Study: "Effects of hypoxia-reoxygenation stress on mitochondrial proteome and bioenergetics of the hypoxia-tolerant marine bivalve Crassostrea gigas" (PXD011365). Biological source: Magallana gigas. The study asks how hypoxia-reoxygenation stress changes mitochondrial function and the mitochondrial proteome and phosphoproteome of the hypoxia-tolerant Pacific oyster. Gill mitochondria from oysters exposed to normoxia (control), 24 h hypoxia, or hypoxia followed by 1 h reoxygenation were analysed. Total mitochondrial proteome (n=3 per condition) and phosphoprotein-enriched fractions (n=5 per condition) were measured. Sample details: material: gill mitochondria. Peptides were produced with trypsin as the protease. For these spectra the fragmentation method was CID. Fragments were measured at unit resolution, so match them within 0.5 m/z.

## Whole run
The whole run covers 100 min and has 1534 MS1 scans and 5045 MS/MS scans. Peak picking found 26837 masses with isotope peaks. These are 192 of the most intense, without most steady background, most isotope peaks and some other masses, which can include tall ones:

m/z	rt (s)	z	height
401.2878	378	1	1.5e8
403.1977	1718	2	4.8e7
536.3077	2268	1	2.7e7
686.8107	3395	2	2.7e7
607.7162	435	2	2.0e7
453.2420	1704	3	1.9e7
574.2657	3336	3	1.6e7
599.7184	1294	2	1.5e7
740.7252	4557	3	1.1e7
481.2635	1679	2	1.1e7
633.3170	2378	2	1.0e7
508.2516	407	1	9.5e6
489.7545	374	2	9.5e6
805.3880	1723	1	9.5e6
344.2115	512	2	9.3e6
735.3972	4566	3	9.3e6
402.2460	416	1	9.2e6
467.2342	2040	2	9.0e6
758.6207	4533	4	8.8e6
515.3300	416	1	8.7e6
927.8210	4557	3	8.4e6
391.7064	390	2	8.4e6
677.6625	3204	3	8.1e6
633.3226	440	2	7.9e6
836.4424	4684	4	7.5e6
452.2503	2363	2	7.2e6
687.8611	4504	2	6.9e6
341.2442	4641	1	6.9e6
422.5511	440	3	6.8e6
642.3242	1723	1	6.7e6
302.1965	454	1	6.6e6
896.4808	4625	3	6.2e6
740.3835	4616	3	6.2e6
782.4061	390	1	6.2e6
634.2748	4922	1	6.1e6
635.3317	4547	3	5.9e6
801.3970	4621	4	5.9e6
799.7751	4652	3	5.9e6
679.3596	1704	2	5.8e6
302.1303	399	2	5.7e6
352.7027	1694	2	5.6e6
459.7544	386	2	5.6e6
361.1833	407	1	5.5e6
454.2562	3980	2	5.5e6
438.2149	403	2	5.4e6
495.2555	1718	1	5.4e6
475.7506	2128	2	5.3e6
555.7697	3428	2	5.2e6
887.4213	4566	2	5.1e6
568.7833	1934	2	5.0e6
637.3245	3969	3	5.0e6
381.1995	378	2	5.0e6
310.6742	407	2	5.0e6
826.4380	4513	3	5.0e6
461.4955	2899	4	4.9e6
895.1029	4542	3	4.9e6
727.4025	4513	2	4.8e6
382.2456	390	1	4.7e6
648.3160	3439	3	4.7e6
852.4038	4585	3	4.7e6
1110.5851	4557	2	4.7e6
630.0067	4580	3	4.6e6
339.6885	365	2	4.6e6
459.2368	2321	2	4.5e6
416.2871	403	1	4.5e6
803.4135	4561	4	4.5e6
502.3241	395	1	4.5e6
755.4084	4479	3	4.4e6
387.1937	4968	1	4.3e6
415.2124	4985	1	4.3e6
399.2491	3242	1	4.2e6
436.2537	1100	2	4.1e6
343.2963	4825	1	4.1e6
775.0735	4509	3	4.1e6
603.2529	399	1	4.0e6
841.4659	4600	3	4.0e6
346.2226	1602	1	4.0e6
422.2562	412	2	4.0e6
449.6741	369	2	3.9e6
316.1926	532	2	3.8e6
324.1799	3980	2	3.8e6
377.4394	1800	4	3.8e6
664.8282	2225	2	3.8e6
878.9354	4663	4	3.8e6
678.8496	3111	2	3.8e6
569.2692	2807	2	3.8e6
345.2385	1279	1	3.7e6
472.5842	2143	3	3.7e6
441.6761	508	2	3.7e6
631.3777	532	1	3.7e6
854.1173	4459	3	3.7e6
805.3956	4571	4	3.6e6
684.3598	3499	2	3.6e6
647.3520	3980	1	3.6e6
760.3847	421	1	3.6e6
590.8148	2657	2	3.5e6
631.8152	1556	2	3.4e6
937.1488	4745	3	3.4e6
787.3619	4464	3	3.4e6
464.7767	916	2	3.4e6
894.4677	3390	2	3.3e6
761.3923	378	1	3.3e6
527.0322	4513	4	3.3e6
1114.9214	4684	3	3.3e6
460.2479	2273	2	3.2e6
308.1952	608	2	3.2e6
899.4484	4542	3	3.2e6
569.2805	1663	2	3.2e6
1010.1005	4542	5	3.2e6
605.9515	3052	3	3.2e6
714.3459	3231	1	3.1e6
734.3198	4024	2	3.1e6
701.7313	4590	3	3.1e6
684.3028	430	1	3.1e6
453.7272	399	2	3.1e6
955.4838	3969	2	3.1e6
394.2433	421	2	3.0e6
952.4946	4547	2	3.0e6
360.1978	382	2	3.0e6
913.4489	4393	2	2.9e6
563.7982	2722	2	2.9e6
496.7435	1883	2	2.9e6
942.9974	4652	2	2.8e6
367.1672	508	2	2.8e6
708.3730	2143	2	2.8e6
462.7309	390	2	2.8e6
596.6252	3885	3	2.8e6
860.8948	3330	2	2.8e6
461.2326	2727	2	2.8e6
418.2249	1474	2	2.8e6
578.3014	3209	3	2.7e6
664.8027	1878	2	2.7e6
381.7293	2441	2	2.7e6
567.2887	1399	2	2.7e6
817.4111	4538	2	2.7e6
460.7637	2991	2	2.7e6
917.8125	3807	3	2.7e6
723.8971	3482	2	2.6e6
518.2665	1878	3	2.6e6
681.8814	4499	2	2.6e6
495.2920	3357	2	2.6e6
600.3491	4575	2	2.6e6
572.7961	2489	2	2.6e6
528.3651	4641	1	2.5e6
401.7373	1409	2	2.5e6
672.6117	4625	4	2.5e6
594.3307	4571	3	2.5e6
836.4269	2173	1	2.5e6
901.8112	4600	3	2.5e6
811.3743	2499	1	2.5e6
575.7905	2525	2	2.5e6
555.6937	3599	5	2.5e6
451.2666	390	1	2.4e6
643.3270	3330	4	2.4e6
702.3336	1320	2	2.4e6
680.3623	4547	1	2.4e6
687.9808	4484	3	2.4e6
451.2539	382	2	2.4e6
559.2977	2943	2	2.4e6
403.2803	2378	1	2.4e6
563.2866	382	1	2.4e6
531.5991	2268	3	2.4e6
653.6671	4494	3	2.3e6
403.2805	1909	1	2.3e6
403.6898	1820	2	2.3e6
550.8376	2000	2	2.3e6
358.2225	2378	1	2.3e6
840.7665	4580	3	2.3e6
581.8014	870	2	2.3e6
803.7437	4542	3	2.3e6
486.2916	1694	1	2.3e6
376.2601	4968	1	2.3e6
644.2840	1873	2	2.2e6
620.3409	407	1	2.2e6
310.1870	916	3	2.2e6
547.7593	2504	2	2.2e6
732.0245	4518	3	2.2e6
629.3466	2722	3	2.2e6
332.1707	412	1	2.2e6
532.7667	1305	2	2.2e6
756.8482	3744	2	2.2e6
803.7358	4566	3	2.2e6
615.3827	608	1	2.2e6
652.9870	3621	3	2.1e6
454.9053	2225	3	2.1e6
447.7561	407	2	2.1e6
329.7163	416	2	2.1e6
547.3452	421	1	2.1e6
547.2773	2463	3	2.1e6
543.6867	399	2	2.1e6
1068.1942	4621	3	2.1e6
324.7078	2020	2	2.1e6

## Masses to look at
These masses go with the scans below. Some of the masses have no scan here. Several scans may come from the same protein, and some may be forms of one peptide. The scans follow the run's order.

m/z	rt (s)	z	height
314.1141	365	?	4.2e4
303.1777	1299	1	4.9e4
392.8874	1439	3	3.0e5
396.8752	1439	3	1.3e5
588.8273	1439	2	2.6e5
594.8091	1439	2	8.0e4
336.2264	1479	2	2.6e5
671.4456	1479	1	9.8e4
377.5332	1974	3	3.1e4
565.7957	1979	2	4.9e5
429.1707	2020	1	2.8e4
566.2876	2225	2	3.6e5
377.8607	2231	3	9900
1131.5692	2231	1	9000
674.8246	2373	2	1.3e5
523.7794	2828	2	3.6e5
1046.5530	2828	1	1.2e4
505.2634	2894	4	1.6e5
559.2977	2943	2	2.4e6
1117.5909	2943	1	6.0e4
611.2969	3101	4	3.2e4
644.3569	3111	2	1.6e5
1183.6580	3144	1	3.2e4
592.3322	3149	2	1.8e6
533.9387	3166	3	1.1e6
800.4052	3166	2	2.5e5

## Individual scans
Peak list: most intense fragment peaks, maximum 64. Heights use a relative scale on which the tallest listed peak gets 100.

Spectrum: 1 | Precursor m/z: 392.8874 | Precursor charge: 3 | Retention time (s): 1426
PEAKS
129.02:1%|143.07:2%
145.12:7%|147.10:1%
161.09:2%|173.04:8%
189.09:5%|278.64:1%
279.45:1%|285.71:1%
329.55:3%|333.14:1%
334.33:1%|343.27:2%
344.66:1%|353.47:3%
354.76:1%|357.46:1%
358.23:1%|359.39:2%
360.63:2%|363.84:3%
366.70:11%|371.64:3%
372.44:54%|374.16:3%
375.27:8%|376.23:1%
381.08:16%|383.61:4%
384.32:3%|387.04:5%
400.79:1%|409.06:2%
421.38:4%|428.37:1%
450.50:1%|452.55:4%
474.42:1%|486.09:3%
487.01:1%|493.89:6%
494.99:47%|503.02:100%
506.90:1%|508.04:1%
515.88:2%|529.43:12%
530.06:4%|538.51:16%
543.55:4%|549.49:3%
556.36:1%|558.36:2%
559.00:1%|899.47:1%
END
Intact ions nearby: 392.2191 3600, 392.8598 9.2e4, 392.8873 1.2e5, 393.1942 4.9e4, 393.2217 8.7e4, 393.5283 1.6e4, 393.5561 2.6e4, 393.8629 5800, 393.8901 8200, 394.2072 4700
Fragment annotation:
- y8^2, 452.55
- y9^2, 503.02
- y10^2, 538.51
- b2, 173.04
- y9-18^2, 493.89
- y10-18^2, 529.43
- a2, 145.12
- p-18^3, 387.04
Candidates:
- TATSKVDDVIK - 0.99

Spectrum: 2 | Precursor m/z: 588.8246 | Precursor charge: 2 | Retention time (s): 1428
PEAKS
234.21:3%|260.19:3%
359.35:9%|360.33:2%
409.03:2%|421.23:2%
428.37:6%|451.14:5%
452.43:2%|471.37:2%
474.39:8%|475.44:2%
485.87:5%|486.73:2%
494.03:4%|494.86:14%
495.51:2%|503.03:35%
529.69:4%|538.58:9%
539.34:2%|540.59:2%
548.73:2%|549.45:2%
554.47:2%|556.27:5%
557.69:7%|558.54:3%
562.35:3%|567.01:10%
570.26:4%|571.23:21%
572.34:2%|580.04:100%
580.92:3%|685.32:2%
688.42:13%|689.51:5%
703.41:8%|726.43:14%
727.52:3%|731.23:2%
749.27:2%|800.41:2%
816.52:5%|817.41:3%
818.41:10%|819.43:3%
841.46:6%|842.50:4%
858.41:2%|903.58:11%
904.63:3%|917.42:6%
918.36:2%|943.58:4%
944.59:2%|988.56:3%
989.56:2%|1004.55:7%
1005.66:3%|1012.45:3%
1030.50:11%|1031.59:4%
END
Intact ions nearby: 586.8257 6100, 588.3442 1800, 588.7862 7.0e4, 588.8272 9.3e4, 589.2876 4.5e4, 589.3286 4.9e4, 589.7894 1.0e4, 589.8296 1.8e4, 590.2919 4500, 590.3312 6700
The same neutral mass as scan 1, in a different charge state and at about the same time. Recurring here: that scan's y8^2, y9^2 and y10^2.
Fragment annotation:
- y2, 260.19
- y3, 359.35
- y4, 474.39
- y6, 688.42
- y7, 816.52
- y8, 903.58
- y8^2, 452.43
- y9, 1004.55
- y9^2, 503.03
- y10^2, 538.58
- b7, 703.41
- b8, 818.41
- b9, 917.42
- b10, 1030.50
- b6-18, 570.26
- b8-18, 800.41
- b6-17 or y5-18, 571.23
- p-18^2, 580.04
- y3 M+1, 360.33
- y4 M+1, 475.44
- y6 M+1, 689.51
- y7 M+1, 817.41
- b8 M+1, 819.43
- y8 M+1, 904.63
- b9 M+1, 918.36
- y9 M+1, 1005.66
- b10 M+1, 1031.59
Candidates:
- TATSKVDDVIK - 0.90

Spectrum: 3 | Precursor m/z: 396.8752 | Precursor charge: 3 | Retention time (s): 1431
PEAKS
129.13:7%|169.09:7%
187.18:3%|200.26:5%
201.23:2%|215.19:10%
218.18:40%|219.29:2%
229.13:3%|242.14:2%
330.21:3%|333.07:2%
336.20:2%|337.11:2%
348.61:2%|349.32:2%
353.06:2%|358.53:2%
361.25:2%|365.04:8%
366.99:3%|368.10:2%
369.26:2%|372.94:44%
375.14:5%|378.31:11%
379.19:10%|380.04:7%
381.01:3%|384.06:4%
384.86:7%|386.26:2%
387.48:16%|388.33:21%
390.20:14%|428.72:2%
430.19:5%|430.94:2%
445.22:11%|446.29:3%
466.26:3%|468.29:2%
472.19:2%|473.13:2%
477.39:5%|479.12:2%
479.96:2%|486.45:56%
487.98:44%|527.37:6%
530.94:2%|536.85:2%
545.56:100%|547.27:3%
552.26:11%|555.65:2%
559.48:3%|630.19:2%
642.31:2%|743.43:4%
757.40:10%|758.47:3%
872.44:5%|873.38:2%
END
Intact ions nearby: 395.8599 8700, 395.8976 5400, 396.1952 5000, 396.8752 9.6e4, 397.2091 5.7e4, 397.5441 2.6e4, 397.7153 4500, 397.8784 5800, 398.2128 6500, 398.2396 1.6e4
Fragment annotation:
- y2, 218.18
- y5, 559.48
- y7^2, 372.94
- y9^2, 487.98
- y10^2, 545.56
- b2, 215.19
- b3, 330.21
- b4, 445.22
- b6, 630.19
- b7, 743.43
- b9^2, 486.45
- y1-18, 129.13
- a2, 187.18
Candidates:
- VDDDGKIIDAK - 0.99

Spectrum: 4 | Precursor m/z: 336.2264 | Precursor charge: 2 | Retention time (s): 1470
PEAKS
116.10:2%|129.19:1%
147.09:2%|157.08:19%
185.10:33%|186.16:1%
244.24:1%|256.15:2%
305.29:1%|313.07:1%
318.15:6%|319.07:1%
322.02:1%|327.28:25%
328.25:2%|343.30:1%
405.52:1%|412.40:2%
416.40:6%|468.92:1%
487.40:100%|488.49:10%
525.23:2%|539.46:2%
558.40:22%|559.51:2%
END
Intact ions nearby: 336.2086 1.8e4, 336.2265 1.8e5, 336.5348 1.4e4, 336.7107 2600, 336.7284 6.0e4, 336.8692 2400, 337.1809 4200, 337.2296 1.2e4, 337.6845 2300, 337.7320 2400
Fragment annotation:
- y1, 147.09
- y4, 416.40
- y5, 487.40
- y6, 558.40
- b2, 185.10
- b6, 525.23
- a2, 157.08
- p-18^2, 327.28
- y5 M+1, 488.49
- y6 M+1, 559.51
Candidates:
- LAAGLVK - 0.98

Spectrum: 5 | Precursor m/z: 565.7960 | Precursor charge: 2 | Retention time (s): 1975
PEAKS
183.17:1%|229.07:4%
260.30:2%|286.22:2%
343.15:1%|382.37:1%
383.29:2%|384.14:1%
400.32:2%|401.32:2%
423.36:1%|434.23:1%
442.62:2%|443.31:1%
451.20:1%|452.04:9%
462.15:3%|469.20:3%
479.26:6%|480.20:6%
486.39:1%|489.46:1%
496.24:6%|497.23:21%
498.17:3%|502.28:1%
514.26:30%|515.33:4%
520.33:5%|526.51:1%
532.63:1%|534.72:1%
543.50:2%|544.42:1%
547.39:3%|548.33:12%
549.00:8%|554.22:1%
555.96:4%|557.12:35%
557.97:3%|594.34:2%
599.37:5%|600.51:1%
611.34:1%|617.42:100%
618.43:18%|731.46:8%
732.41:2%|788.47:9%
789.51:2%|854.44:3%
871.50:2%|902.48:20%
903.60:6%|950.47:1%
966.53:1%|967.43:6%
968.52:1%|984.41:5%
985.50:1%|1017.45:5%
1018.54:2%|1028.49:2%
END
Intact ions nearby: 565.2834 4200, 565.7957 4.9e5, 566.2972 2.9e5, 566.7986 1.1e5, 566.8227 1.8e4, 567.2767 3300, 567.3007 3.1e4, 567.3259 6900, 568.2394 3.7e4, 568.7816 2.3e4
Fragment annotation:
- y2, 260.30
- y4, 520.33
- y5, 617.42
- y6, 731.46
- y7, 788.47
- y8, 902.48
- y8^2, 452.04
- y9, 1017.45
- b2, 229.07
- b4, 400.32
- b5, 514.26
- b9, 984.41
- y5-18, 599.37
- b5-18, 496.24
- b5-17, 497.23
- b8-17, 854.44
- b9-17, 967.43
- p-18^2, 557.12
- b5-17 M+1, 498.17
- b5 M+1, 515.33
- y5-18 M+1, 600.51
- y5 M+1, 618.43
- y6 M+1, 732.41
- y7 M+1, 789.51
- y8 M+1, 903.60
- b9-17 M+1, 968.52
- b9 M+1, 985.50
- y9 M+1, 1018.54
Candidates:
- IDNGNPPYLK - 0.99

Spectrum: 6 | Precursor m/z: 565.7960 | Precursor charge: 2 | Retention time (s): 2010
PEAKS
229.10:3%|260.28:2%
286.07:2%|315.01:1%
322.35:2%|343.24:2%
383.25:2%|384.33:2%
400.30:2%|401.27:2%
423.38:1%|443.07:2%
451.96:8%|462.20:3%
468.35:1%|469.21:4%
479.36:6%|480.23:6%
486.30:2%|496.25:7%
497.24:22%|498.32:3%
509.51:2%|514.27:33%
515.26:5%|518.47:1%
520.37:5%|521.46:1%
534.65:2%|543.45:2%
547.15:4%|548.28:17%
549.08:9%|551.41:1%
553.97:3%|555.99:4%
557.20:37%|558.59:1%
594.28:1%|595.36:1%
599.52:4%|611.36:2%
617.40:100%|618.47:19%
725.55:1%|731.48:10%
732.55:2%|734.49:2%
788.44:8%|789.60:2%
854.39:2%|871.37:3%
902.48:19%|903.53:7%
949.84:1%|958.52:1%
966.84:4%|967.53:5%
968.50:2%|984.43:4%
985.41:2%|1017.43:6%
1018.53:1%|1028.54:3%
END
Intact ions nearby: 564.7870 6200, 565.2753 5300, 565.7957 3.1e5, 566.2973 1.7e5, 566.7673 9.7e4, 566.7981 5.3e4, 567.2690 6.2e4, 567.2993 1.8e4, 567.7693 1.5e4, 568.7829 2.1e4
Same precursor as scan 5. The peaks in common include that scan's y2, y4, y5, y6, y7, y8, y8^2 and y9.
Fragment annotation:
- y2, 260.28
- y4, 520.37
- y5, 617.40
- y6, 731.48
- y7, 788.44
- y8, 902.48
- y8^2, 451.96
- y9, 1017.43
- b2, 229.10
- b5, 514.27
- b8, 871.37
- b9, 984.43
- b4-17, 383.25
- b5-18, 496.25
- b5-17, 497.24
- b9-17, 967.53
- a5, 486.30
- p-18^2, 557.20
- b5-17 M+1, 498.32
- b5 M+1, 515.26
- y4 M+1, 521.46
- y5 M+1, 618.47
- y6 M+1, 732.55
- y7 M+1, 789.60
- y8 M+1, 903.53
- b9-17 M+1, 968.50
- b9 M+1, 985.41
- y9 M+1, 1018.53
Candidates:
- IDNGNPPYLK - 0.99

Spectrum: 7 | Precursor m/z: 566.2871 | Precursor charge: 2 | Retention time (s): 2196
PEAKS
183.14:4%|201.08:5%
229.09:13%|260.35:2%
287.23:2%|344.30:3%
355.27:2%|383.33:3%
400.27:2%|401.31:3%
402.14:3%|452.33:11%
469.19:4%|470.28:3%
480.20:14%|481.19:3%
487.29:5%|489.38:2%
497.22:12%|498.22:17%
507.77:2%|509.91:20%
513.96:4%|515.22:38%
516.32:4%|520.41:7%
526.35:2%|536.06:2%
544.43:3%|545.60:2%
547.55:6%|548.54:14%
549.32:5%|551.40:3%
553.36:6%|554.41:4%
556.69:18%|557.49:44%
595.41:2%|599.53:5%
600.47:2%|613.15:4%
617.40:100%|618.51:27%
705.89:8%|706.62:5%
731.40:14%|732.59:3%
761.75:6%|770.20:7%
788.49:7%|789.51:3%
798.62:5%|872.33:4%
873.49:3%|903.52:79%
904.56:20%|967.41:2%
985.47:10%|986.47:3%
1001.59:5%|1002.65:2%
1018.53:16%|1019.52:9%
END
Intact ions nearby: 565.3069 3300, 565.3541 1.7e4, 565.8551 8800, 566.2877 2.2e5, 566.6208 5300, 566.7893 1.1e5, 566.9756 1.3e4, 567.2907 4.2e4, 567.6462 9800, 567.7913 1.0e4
Against scan 5, the neutral mass is about 0.98 Da heavier. Recurring here: that scan's b2, y2, y4, y5, y6, y7 and y8^2.
Fragment annotation:
- y2, 260.35
- y4, 520.41
- y5, 617.40
- y6, 731.40
- y7, 788.49
- y8, 903.52
- y8^2, 452.33
- y9, 1018.53
- y9^2, 509.91
- b2, 229.09
- b3, 344.30
- b4, 401.31
- b5, 515.22
- b8, 872.33
- b9, 985.47
- b4-18, 383.33
- b5-18, 497.22
- b5-17, 498.22
- b9-18, 967.41
- a2, 201.08
- a5, 487.29
- p-18^2, 557.49
- b5 M+1, 516.32
- y5 M+1, 618.51
- y6 M+1, 732.59
- y7 M+1, 789.51
- y8 M+1, 904.56
- b9 M+1, 986.47
- y9 M+1, 1019.52
Candidates:
- IDN(deam)GNPPYLK - 0.99

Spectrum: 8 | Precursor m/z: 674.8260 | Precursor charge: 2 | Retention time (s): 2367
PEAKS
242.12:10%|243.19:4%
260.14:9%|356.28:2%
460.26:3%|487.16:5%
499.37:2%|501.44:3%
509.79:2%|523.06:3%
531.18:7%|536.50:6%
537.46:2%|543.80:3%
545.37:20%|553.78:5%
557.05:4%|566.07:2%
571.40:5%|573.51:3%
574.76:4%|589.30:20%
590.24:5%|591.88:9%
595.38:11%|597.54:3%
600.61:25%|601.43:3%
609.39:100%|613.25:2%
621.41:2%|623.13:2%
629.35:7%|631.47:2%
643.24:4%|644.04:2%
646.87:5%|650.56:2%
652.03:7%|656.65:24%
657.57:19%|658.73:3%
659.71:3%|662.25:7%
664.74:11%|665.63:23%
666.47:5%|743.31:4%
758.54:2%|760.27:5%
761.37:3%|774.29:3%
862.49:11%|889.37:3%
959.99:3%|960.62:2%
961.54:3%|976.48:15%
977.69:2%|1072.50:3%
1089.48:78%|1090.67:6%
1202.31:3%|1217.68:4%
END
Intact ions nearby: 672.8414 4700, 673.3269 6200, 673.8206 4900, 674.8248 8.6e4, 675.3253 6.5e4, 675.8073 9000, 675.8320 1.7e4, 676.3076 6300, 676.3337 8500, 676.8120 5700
Fragment annotation:
- y4, 487.16
- y8, 889.37
- y10, 1089.48
- b4, 460.26
- b5, 589.30
- b8, 862.49
- b9, 976.48
- b10^2, 545.37
- b11, 1217.68
- b11^2, 609.39
- y3-17, 356.28
- y7-17, 743.31
- b5-18, 571.40
- b2-18 or y2-18, 242.12
- b2 or y2, 260.14
- p-18^2, 665.63
- b5 M+1, 590.24
- y10 M+1, 1090.67
Candidates:
- KMEAESGENIQI - 0.80
- KEMAESGENIQI - 0.15
The peaks leave doubt about the order of one residue pair.

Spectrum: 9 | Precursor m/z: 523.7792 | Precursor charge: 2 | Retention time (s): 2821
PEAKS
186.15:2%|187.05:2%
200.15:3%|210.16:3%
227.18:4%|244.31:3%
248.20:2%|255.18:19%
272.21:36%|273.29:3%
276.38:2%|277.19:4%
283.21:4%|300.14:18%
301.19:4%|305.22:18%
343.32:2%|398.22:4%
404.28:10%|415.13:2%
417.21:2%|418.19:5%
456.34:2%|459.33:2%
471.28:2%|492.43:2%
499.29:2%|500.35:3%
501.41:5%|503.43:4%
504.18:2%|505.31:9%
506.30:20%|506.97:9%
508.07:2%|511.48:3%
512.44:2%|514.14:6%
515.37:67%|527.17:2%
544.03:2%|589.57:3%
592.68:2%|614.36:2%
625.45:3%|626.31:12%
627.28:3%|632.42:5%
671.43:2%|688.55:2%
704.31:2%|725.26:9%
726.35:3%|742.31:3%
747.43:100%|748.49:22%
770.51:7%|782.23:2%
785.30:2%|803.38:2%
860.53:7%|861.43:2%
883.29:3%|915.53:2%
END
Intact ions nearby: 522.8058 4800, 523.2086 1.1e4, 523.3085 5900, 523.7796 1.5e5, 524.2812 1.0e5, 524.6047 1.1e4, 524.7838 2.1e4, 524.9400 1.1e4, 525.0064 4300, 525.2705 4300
Fragment annotation:
- y2, 248.20
- y3, 305.22
- y4, 404.28
- y5, 503.43
- y6, 632.42
- y7, 747.43
- y8, 860.53
- b2, 300.14
- b6, 742.31
- y6-18, 614.36
- b5-17, 626.31
- a2, 272.21
- b5-17 M+1, 627.28
- y7 M+1, 748.49
- y8 M+1, 861.43
Candidates:
- WIDEVVGTK - 0.99

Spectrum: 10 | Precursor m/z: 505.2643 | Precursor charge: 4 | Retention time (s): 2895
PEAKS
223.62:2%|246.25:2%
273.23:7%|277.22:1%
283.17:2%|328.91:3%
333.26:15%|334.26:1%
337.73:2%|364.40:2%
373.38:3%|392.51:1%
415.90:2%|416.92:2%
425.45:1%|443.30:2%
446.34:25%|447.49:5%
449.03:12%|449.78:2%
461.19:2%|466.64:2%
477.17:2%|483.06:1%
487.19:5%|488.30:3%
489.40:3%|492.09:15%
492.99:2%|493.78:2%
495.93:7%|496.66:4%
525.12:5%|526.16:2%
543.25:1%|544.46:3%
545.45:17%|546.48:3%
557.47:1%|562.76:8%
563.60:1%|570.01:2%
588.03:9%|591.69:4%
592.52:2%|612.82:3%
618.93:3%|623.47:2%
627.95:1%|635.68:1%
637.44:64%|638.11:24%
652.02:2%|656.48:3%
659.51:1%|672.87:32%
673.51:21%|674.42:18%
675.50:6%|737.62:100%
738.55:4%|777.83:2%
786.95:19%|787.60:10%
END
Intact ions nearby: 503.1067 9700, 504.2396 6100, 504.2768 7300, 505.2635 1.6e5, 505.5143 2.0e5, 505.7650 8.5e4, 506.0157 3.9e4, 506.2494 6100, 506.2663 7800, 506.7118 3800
Fragment annotation:
- y3, 333.26
- y4, 446.34
- y5, 545.45
- y5^2, 273.23
- y7^2, 373.38
- b9^2, 588.03
- b10^2, 637.44
- b11^2, 672.87
- b12^2, 737.62
- b12^3, 492.09
- b13^2, 786.95
- b14^3, 562.76
- y6-18, 656.48
- b7^2 or b11^3, 449.03
- y4 M+1, 447.49
- y5 M+1, 546.48
Candidates:
- YVRENHPYDVAEVISVK - 0.99

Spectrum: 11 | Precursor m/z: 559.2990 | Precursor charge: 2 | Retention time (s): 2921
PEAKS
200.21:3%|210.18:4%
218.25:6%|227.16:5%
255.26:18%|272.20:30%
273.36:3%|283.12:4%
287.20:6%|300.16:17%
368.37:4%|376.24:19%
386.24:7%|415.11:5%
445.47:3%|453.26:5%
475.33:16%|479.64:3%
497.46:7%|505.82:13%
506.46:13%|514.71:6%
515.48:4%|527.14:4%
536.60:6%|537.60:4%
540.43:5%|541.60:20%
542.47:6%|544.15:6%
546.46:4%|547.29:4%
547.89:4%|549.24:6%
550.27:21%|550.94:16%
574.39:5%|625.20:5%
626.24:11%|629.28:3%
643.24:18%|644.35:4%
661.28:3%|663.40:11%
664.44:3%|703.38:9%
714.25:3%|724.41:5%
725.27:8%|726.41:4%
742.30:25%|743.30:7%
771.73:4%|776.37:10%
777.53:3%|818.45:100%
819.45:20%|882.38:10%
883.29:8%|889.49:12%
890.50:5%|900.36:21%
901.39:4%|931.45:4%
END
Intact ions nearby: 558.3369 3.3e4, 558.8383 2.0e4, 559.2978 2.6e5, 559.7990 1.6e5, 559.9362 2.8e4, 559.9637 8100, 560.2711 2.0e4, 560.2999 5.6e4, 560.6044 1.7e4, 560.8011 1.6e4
Relative to scan 9, this peptide measures about 71.04 Da heavier. Recurring here: that scan's b2 and b6. Shifted by that mass: scan 9's y3 to 376.24 (y4 here), y4 to 475.33 (y5 here), y5 to 574.39 (y6 here), y6 to 703.38 (y7 here), y7 to 818.45 (y8 here).
Fragment annotation:
- y2, 218.25
- y4, 376.24
- y5, 475.33
- y6, 574.39
- y7, 703.38
- y8, 818.45
- y9, 931.45
- b2, 300.16
- b3, 415.11
- b4, 544.15
- b5, 643.24
- b6, 742.30
- b8, 900.36
- y2-18, 200.21
- b5-18, 625.20
- b6-18, 724.41
- b8-18, 882.38
- a2, 272.20
- p-18^2, 550.27
- b5 M+1, 644.35
- b6 M+1, 743.30
- y8 M+1, 819.45
- b8 M+1, 901.39
Candidates:
- WIDEVVGTKA - 0.99

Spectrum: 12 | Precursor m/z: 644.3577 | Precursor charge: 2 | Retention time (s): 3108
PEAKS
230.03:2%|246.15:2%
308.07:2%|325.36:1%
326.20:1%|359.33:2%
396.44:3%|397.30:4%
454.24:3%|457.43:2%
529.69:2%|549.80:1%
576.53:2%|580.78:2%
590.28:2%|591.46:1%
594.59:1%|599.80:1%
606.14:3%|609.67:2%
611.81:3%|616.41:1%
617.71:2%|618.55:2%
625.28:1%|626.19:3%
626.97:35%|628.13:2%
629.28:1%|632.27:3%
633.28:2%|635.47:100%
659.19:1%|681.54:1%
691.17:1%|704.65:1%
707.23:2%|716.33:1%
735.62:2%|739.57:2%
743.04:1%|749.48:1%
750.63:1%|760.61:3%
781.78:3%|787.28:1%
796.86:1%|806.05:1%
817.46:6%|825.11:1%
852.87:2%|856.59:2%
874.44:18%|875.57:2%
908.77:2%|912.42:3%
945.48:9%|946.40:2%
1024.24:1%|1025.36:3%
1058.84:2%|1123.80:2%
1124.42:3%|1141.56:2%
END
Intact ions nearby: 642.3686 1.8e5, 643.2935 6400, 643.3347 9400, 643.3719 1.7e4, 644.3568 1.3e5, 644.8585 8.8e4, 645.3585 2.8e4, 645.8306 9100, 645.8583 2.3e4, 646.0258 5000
Fragment annotation:
- y7, 817.46
- y8, 874.44
- y9, 945.48
- b11, 1141.56
- b4-17, 397.30
- b5-17, 454.24
- b9-17, 912.42
- b10-17, 1025.36
- b11-17, 1124.42
- p-18^2, 635.47
- y8 M+1, 875.57
- y9 M+1, 946.40
Candidates:
- QTLAGGTNWLVK - 0.99

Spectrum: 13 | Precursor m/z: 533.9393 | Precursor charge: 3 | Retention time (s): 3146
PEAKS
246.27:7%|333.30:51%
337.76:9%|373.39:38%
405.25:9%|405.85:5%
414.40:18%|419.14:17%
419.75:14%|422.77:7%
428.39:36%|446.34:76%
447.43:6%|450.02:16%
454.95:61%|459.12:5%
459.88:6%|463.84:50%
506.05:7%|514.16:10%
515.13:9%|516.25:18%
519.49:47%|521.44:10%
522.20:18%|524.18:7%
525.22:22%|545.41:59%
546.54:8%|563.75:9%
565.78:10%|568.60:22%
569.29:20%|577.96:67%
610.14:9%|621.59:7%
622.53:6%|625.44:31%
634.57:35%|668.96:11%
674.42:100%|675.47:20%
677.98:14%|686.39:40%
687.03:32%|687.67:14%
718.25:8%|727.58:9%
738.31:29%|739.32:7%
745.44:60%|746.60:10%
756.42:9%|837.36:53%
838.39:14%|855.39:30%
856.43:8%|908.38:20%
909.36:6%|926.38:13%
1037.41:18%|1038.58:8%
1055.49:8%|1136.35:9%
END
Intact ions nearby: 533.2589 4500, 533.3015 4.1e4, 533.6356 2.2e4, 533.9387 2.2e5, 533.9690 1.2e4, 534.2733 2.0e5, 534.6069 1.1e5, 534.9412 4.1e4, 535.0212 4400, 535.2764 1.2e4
Compared with scan 10, this peptide measures about 418.23 Da lighter. Shared peaks include scan 10's y3, y4, y5 and y7^2. Moved by the same mass, divided by the ion's charge: scan 10's b10^2 to 428.39 (b7^2 here), b11^2 to 463.84 (b8^2 here), b13^2 to 577.96 (b10^2 here).
Fragment annotation:
- y2, 246.27
- y3, 333.30
- y4, 446.34
- y5, 545.41
- y6, 674.42
- y6^2, 337.76
- y7, 745.44
- y7^2, 373.39
- y8^2, 422.77
- b6, 756.42
- b7, 855.39
- b7^2, 428.39
- b8, 926.38
- b8^2, 463.84
- b9, 1055.49
- b10^2, 577.96
- b11^2, 634.57
- b12^2, 677.98
- b13^2, 727.58
- b6-18, 738.31
- b7-18, 837.36
- b8-18, 908.38
- b8-18^2, 454.95
- b9-18^2, 519.49
- b11-18^2, 625.44
- b12-18^2, 668.96
- y4 M+1, 447.43
- y5 M+1, 546.54
- y6 M+1, 675.47
- y7 M+1, 746.60
- b7-18 M+1, 838.39
- b7 M+1, 856.43
Candidates:
- ENHPYDVAEVISVK - 0.99

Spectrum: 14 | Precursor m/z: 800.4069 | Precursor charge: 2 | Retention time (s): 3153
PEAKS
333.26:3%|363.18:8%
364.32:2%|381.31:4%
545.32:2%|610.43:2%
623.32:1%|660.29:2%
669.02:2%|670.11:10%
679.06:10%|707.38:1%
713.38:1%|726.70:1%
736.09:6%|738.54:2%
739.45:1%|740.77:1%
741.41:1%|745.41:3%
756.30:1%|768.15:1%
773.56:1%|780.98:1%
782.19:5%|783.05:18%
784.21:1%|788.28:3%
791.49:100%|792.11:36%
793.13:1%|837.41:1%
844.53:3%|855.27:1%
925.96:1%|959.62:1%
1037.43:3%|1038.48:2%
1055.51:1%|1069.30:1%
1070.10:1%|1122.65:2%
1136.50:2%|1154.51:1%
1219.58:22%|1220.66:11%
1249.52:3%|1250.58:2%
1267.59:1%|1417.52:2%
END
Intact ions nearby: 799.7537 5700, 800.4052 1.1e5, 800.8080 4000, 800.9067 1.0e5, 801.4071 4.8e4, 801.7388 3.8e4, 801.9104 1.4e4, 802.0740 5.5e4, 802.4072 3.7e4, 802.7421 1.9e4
The same neutral mass as scan 13, at another charge and at about the same time. The peaks in common include scan 13's y3, y5 and y7.
Fragment annotation:
- y3, 333.26
- y5, 545.32
- y7, 745.41
- y8, 844.53
- y10, 1122.65
- y11, 1219.58
- y12^2, 679.06
- y13^2, 736.09
- b3, 381.31
- b10, 1154.51
- b11, 1267.59
- y12-18^2, 670.11
- b3-18, 363.18
- b9-18, 1037.43
- b11-18, 1249.52
- p-18^2, 791.49
- b3-18 M+1, 364.32
- y11 M+1, 1220.66
Candidates:
- ENHPYDVAEVISVK - 0.99

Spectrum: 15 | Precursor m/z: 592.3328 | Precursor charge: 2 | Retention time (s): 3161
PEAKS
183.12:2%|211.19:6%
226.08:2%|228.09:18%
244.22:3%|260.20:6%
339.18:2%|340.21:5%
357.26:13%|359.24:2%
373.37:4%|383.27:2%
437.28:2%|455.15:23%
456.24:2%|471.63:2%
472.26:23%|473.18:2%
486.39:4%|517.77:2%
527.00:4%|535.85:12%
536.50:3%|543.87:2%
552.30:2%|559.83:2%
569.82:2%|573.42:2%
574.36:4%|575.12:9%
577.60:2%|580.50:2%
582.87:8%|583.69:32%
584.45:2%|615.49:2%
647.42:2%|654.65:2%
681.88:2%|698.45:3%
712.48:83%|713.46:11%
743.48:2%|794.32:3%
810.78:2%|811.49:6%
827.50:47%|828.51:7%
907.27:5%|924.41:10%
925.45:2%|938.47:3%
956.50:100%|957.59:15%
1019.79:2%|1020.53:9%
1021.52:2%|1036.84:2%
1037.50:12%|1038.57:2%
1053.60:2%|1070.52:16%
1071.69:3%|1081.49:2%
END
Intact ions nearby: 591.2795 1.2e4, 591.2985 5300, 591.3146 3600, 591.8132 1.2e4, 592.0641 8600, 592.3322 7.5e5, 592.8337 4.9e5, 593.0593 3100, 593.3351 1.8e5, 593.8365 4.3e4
Fragment annotation:
- y2, 260.20
- y3, 373.37
- y4, 486.39
- y5, 615.49
- y6, 712.48
- y7, 827.50
- y8, 956.50
- y9, 1070.52
- y9^2, 535.85
- b2, 228.09
- b3, 357.26
- b4, 472.26
- b6, 698.45
- b7, 811.49
- b8, 924.41
- b9, 1037.50
- y8-18, 938.47
- b2-17, 211.19
- b3-17, 340.21
- b4-17, 455.15
- b5-17, 552.30
- b7-17, 794.32
- b9-17, 1020.53
- p-18^2, 583.69
- b4-17 M+1, 456.24
- b4 M+1, 473.18
- y6 M+1, 713.46
- y7 M+1, 828.51
- b8 M+1, 925.45
- y8 M+1, 957.59
- b9-17 M+1, 1021.52
- b9 M+1, 1038.57
- y9 M+1, 1071.69
Candidates:
- INEDPELLLK - 0.99

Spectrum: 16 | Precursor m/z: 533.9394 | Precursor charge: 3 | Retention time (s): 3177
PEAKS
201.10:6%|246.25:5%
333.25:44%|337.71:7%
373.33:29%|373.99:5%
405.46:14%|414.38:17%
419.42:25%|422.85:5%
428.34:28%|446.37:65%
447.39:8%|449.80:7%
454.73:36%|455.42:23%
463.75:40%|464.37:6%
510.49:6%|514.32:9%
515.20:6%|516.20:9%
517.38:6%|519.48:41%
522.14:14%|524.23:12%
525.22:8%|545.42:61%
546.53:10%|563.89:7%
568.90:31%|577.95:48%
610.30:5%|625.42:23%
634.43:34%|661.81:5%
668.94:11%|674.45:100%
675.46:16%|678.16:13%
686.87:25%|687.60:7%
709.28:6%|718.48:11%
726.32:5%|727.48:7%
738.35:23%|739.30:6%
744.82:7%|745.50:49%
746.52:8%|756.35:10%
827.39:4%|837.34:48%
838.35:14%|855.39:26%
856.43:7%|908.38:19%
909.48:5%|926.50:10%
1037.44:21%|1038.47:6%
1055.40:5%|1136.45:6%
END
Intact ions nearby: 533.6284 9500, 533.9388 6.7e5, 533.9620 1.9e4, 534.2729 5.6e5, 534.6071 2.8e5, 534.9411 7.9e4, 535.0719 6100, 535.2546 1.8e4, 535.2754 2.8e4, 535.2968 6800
Same precursor as scan 13. The peaks in common include scan 13's y3, y4, y5, y6, y6^2, y7, y7^2 and y8^2.
Fragment annotation:
- y2, 246.25
- y3, 333.25
- y4, 446.37
- y5, 545.42
- y6, 674.45
- y6^2, 337.71
- y7, 745.50
- y7^2, 373.33
- y8^2, 422.85
- y11^2, 610.30
- b6, 756.35
- b7, 855.39
- b8, 926.50
- b8^2, 463.75
- b9, 1055.40
- b10^2, 577.95
- b11^2, 634.43
- b12^2, 678.16
- b6-18, 738.35
- b7-18^2, 419.42
- b8-18^2, 454.73
- b9-18, 1037.44
- b9-18^2, 519.48
- b10-18, 1136.45
- b10-18^2, 568.90
- b11-18^2, 625.42
- b12-18^2, 668.94
- b13-18^2, 718.48
- b7^2 or y4-18, 428.34
- y4 M+1, 447.39
- y5 M+1, 546.53
- y6 M+1, 675.46
- y7 M+1, 746.52
- b7 M+1, 856.43
Candidates:
- ENHPYDVAEVISVK - 0.99

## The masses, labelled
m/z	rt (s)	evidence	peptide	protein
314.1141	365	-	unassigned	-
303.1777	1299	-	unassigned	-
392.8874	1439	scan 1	TATSKVDDVIK	CutA-like protein (K1PHI7)
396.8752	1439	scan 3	VDDDGKIIDAK	Iron-sulfur cluster assembly enzyme ISCU (K1R4F0)
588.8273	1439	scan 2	TATSKVDDVIK	CutA-like protein (K1PHI7)
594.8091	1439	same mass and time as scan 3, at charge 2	VDDDGKIIDAK	Iron-sulfur cluster assembly enzyme ISCU (K1R4F0)
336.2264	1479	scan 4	LAAGLVK	CutA-like protein (K1PHI7)
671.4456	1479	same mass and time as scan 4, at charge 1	LAAGLVK	CutA-like protein (K1PHI7)
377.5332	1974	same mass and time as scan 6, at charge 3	IDNGNPPYLK	CutA-like protein (K1PHI7)
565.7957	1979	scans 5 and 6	IDNGNPPYLK	CutA-like protein (K1PHI7)
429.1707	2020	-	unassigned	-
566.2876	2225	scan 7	IDN(deam)GNPPYLK	CutA-like protein (K1PHI7)
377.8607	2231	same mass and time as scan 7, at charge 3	IDN(deam)GNPPYLK	CutA-like protein (K1PHI7)
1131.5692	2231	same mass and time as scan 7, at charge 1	IDN(deam)GNPPYLK	CutA-like protein (K1PHI7)
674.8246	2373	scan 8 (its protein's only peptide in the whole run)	KMEAESGENIQI (uncertain)	HIG1 domain-containing protein (A0A8W8IP31), if the peptide is right (rests on one peptide)
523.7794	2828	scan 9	WIDEVVGTK	CutA-like protein (K1PHI7)
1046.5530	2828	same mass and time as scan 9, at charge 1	WIDEVVGTK	CutA-like protein (K1PHI7)
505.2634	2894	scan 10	YVRENHPYDVAEVISVK	CutA-like protein (K1PHI7)
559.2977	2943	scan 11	WIDEVVGTKA	CutA-like protein (K1PHI7)
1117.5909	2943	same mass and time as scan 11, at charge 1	WIDEVVGTKA	CutA-like protein (K1PHI7)
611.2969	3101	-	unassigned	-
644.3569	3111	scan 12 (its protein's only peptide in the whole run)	QTLAGGTNWLVK	Uncharacterized protein (A0A8W8M496) (rests on one peptide)
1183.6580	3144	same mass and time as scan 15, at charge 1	INEDPELLLK	CutA-like protein (K1PHI7)
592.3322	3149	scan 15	INEDPELLLK	CutA-like protein (K1PHI7)
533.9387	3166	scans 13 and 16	ENHPYDVAEVISVK	CutA-like protein (K1PHI7)
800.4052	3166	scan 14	ENHPYDVAEVISVK	CutA-like protein (K1PHI7)

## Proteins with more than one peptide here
- Scans 1, 2, 4, 5, 6, 7, 9, 10, 11, 13, 14, 15 and 16: 8 peptides of CutA-like protein (CGI_10012900, K1PHI7, Magallana gigas). These scans cover residues 1126-1132, 1155-1164 and 1167-1214 of its 1214 residues.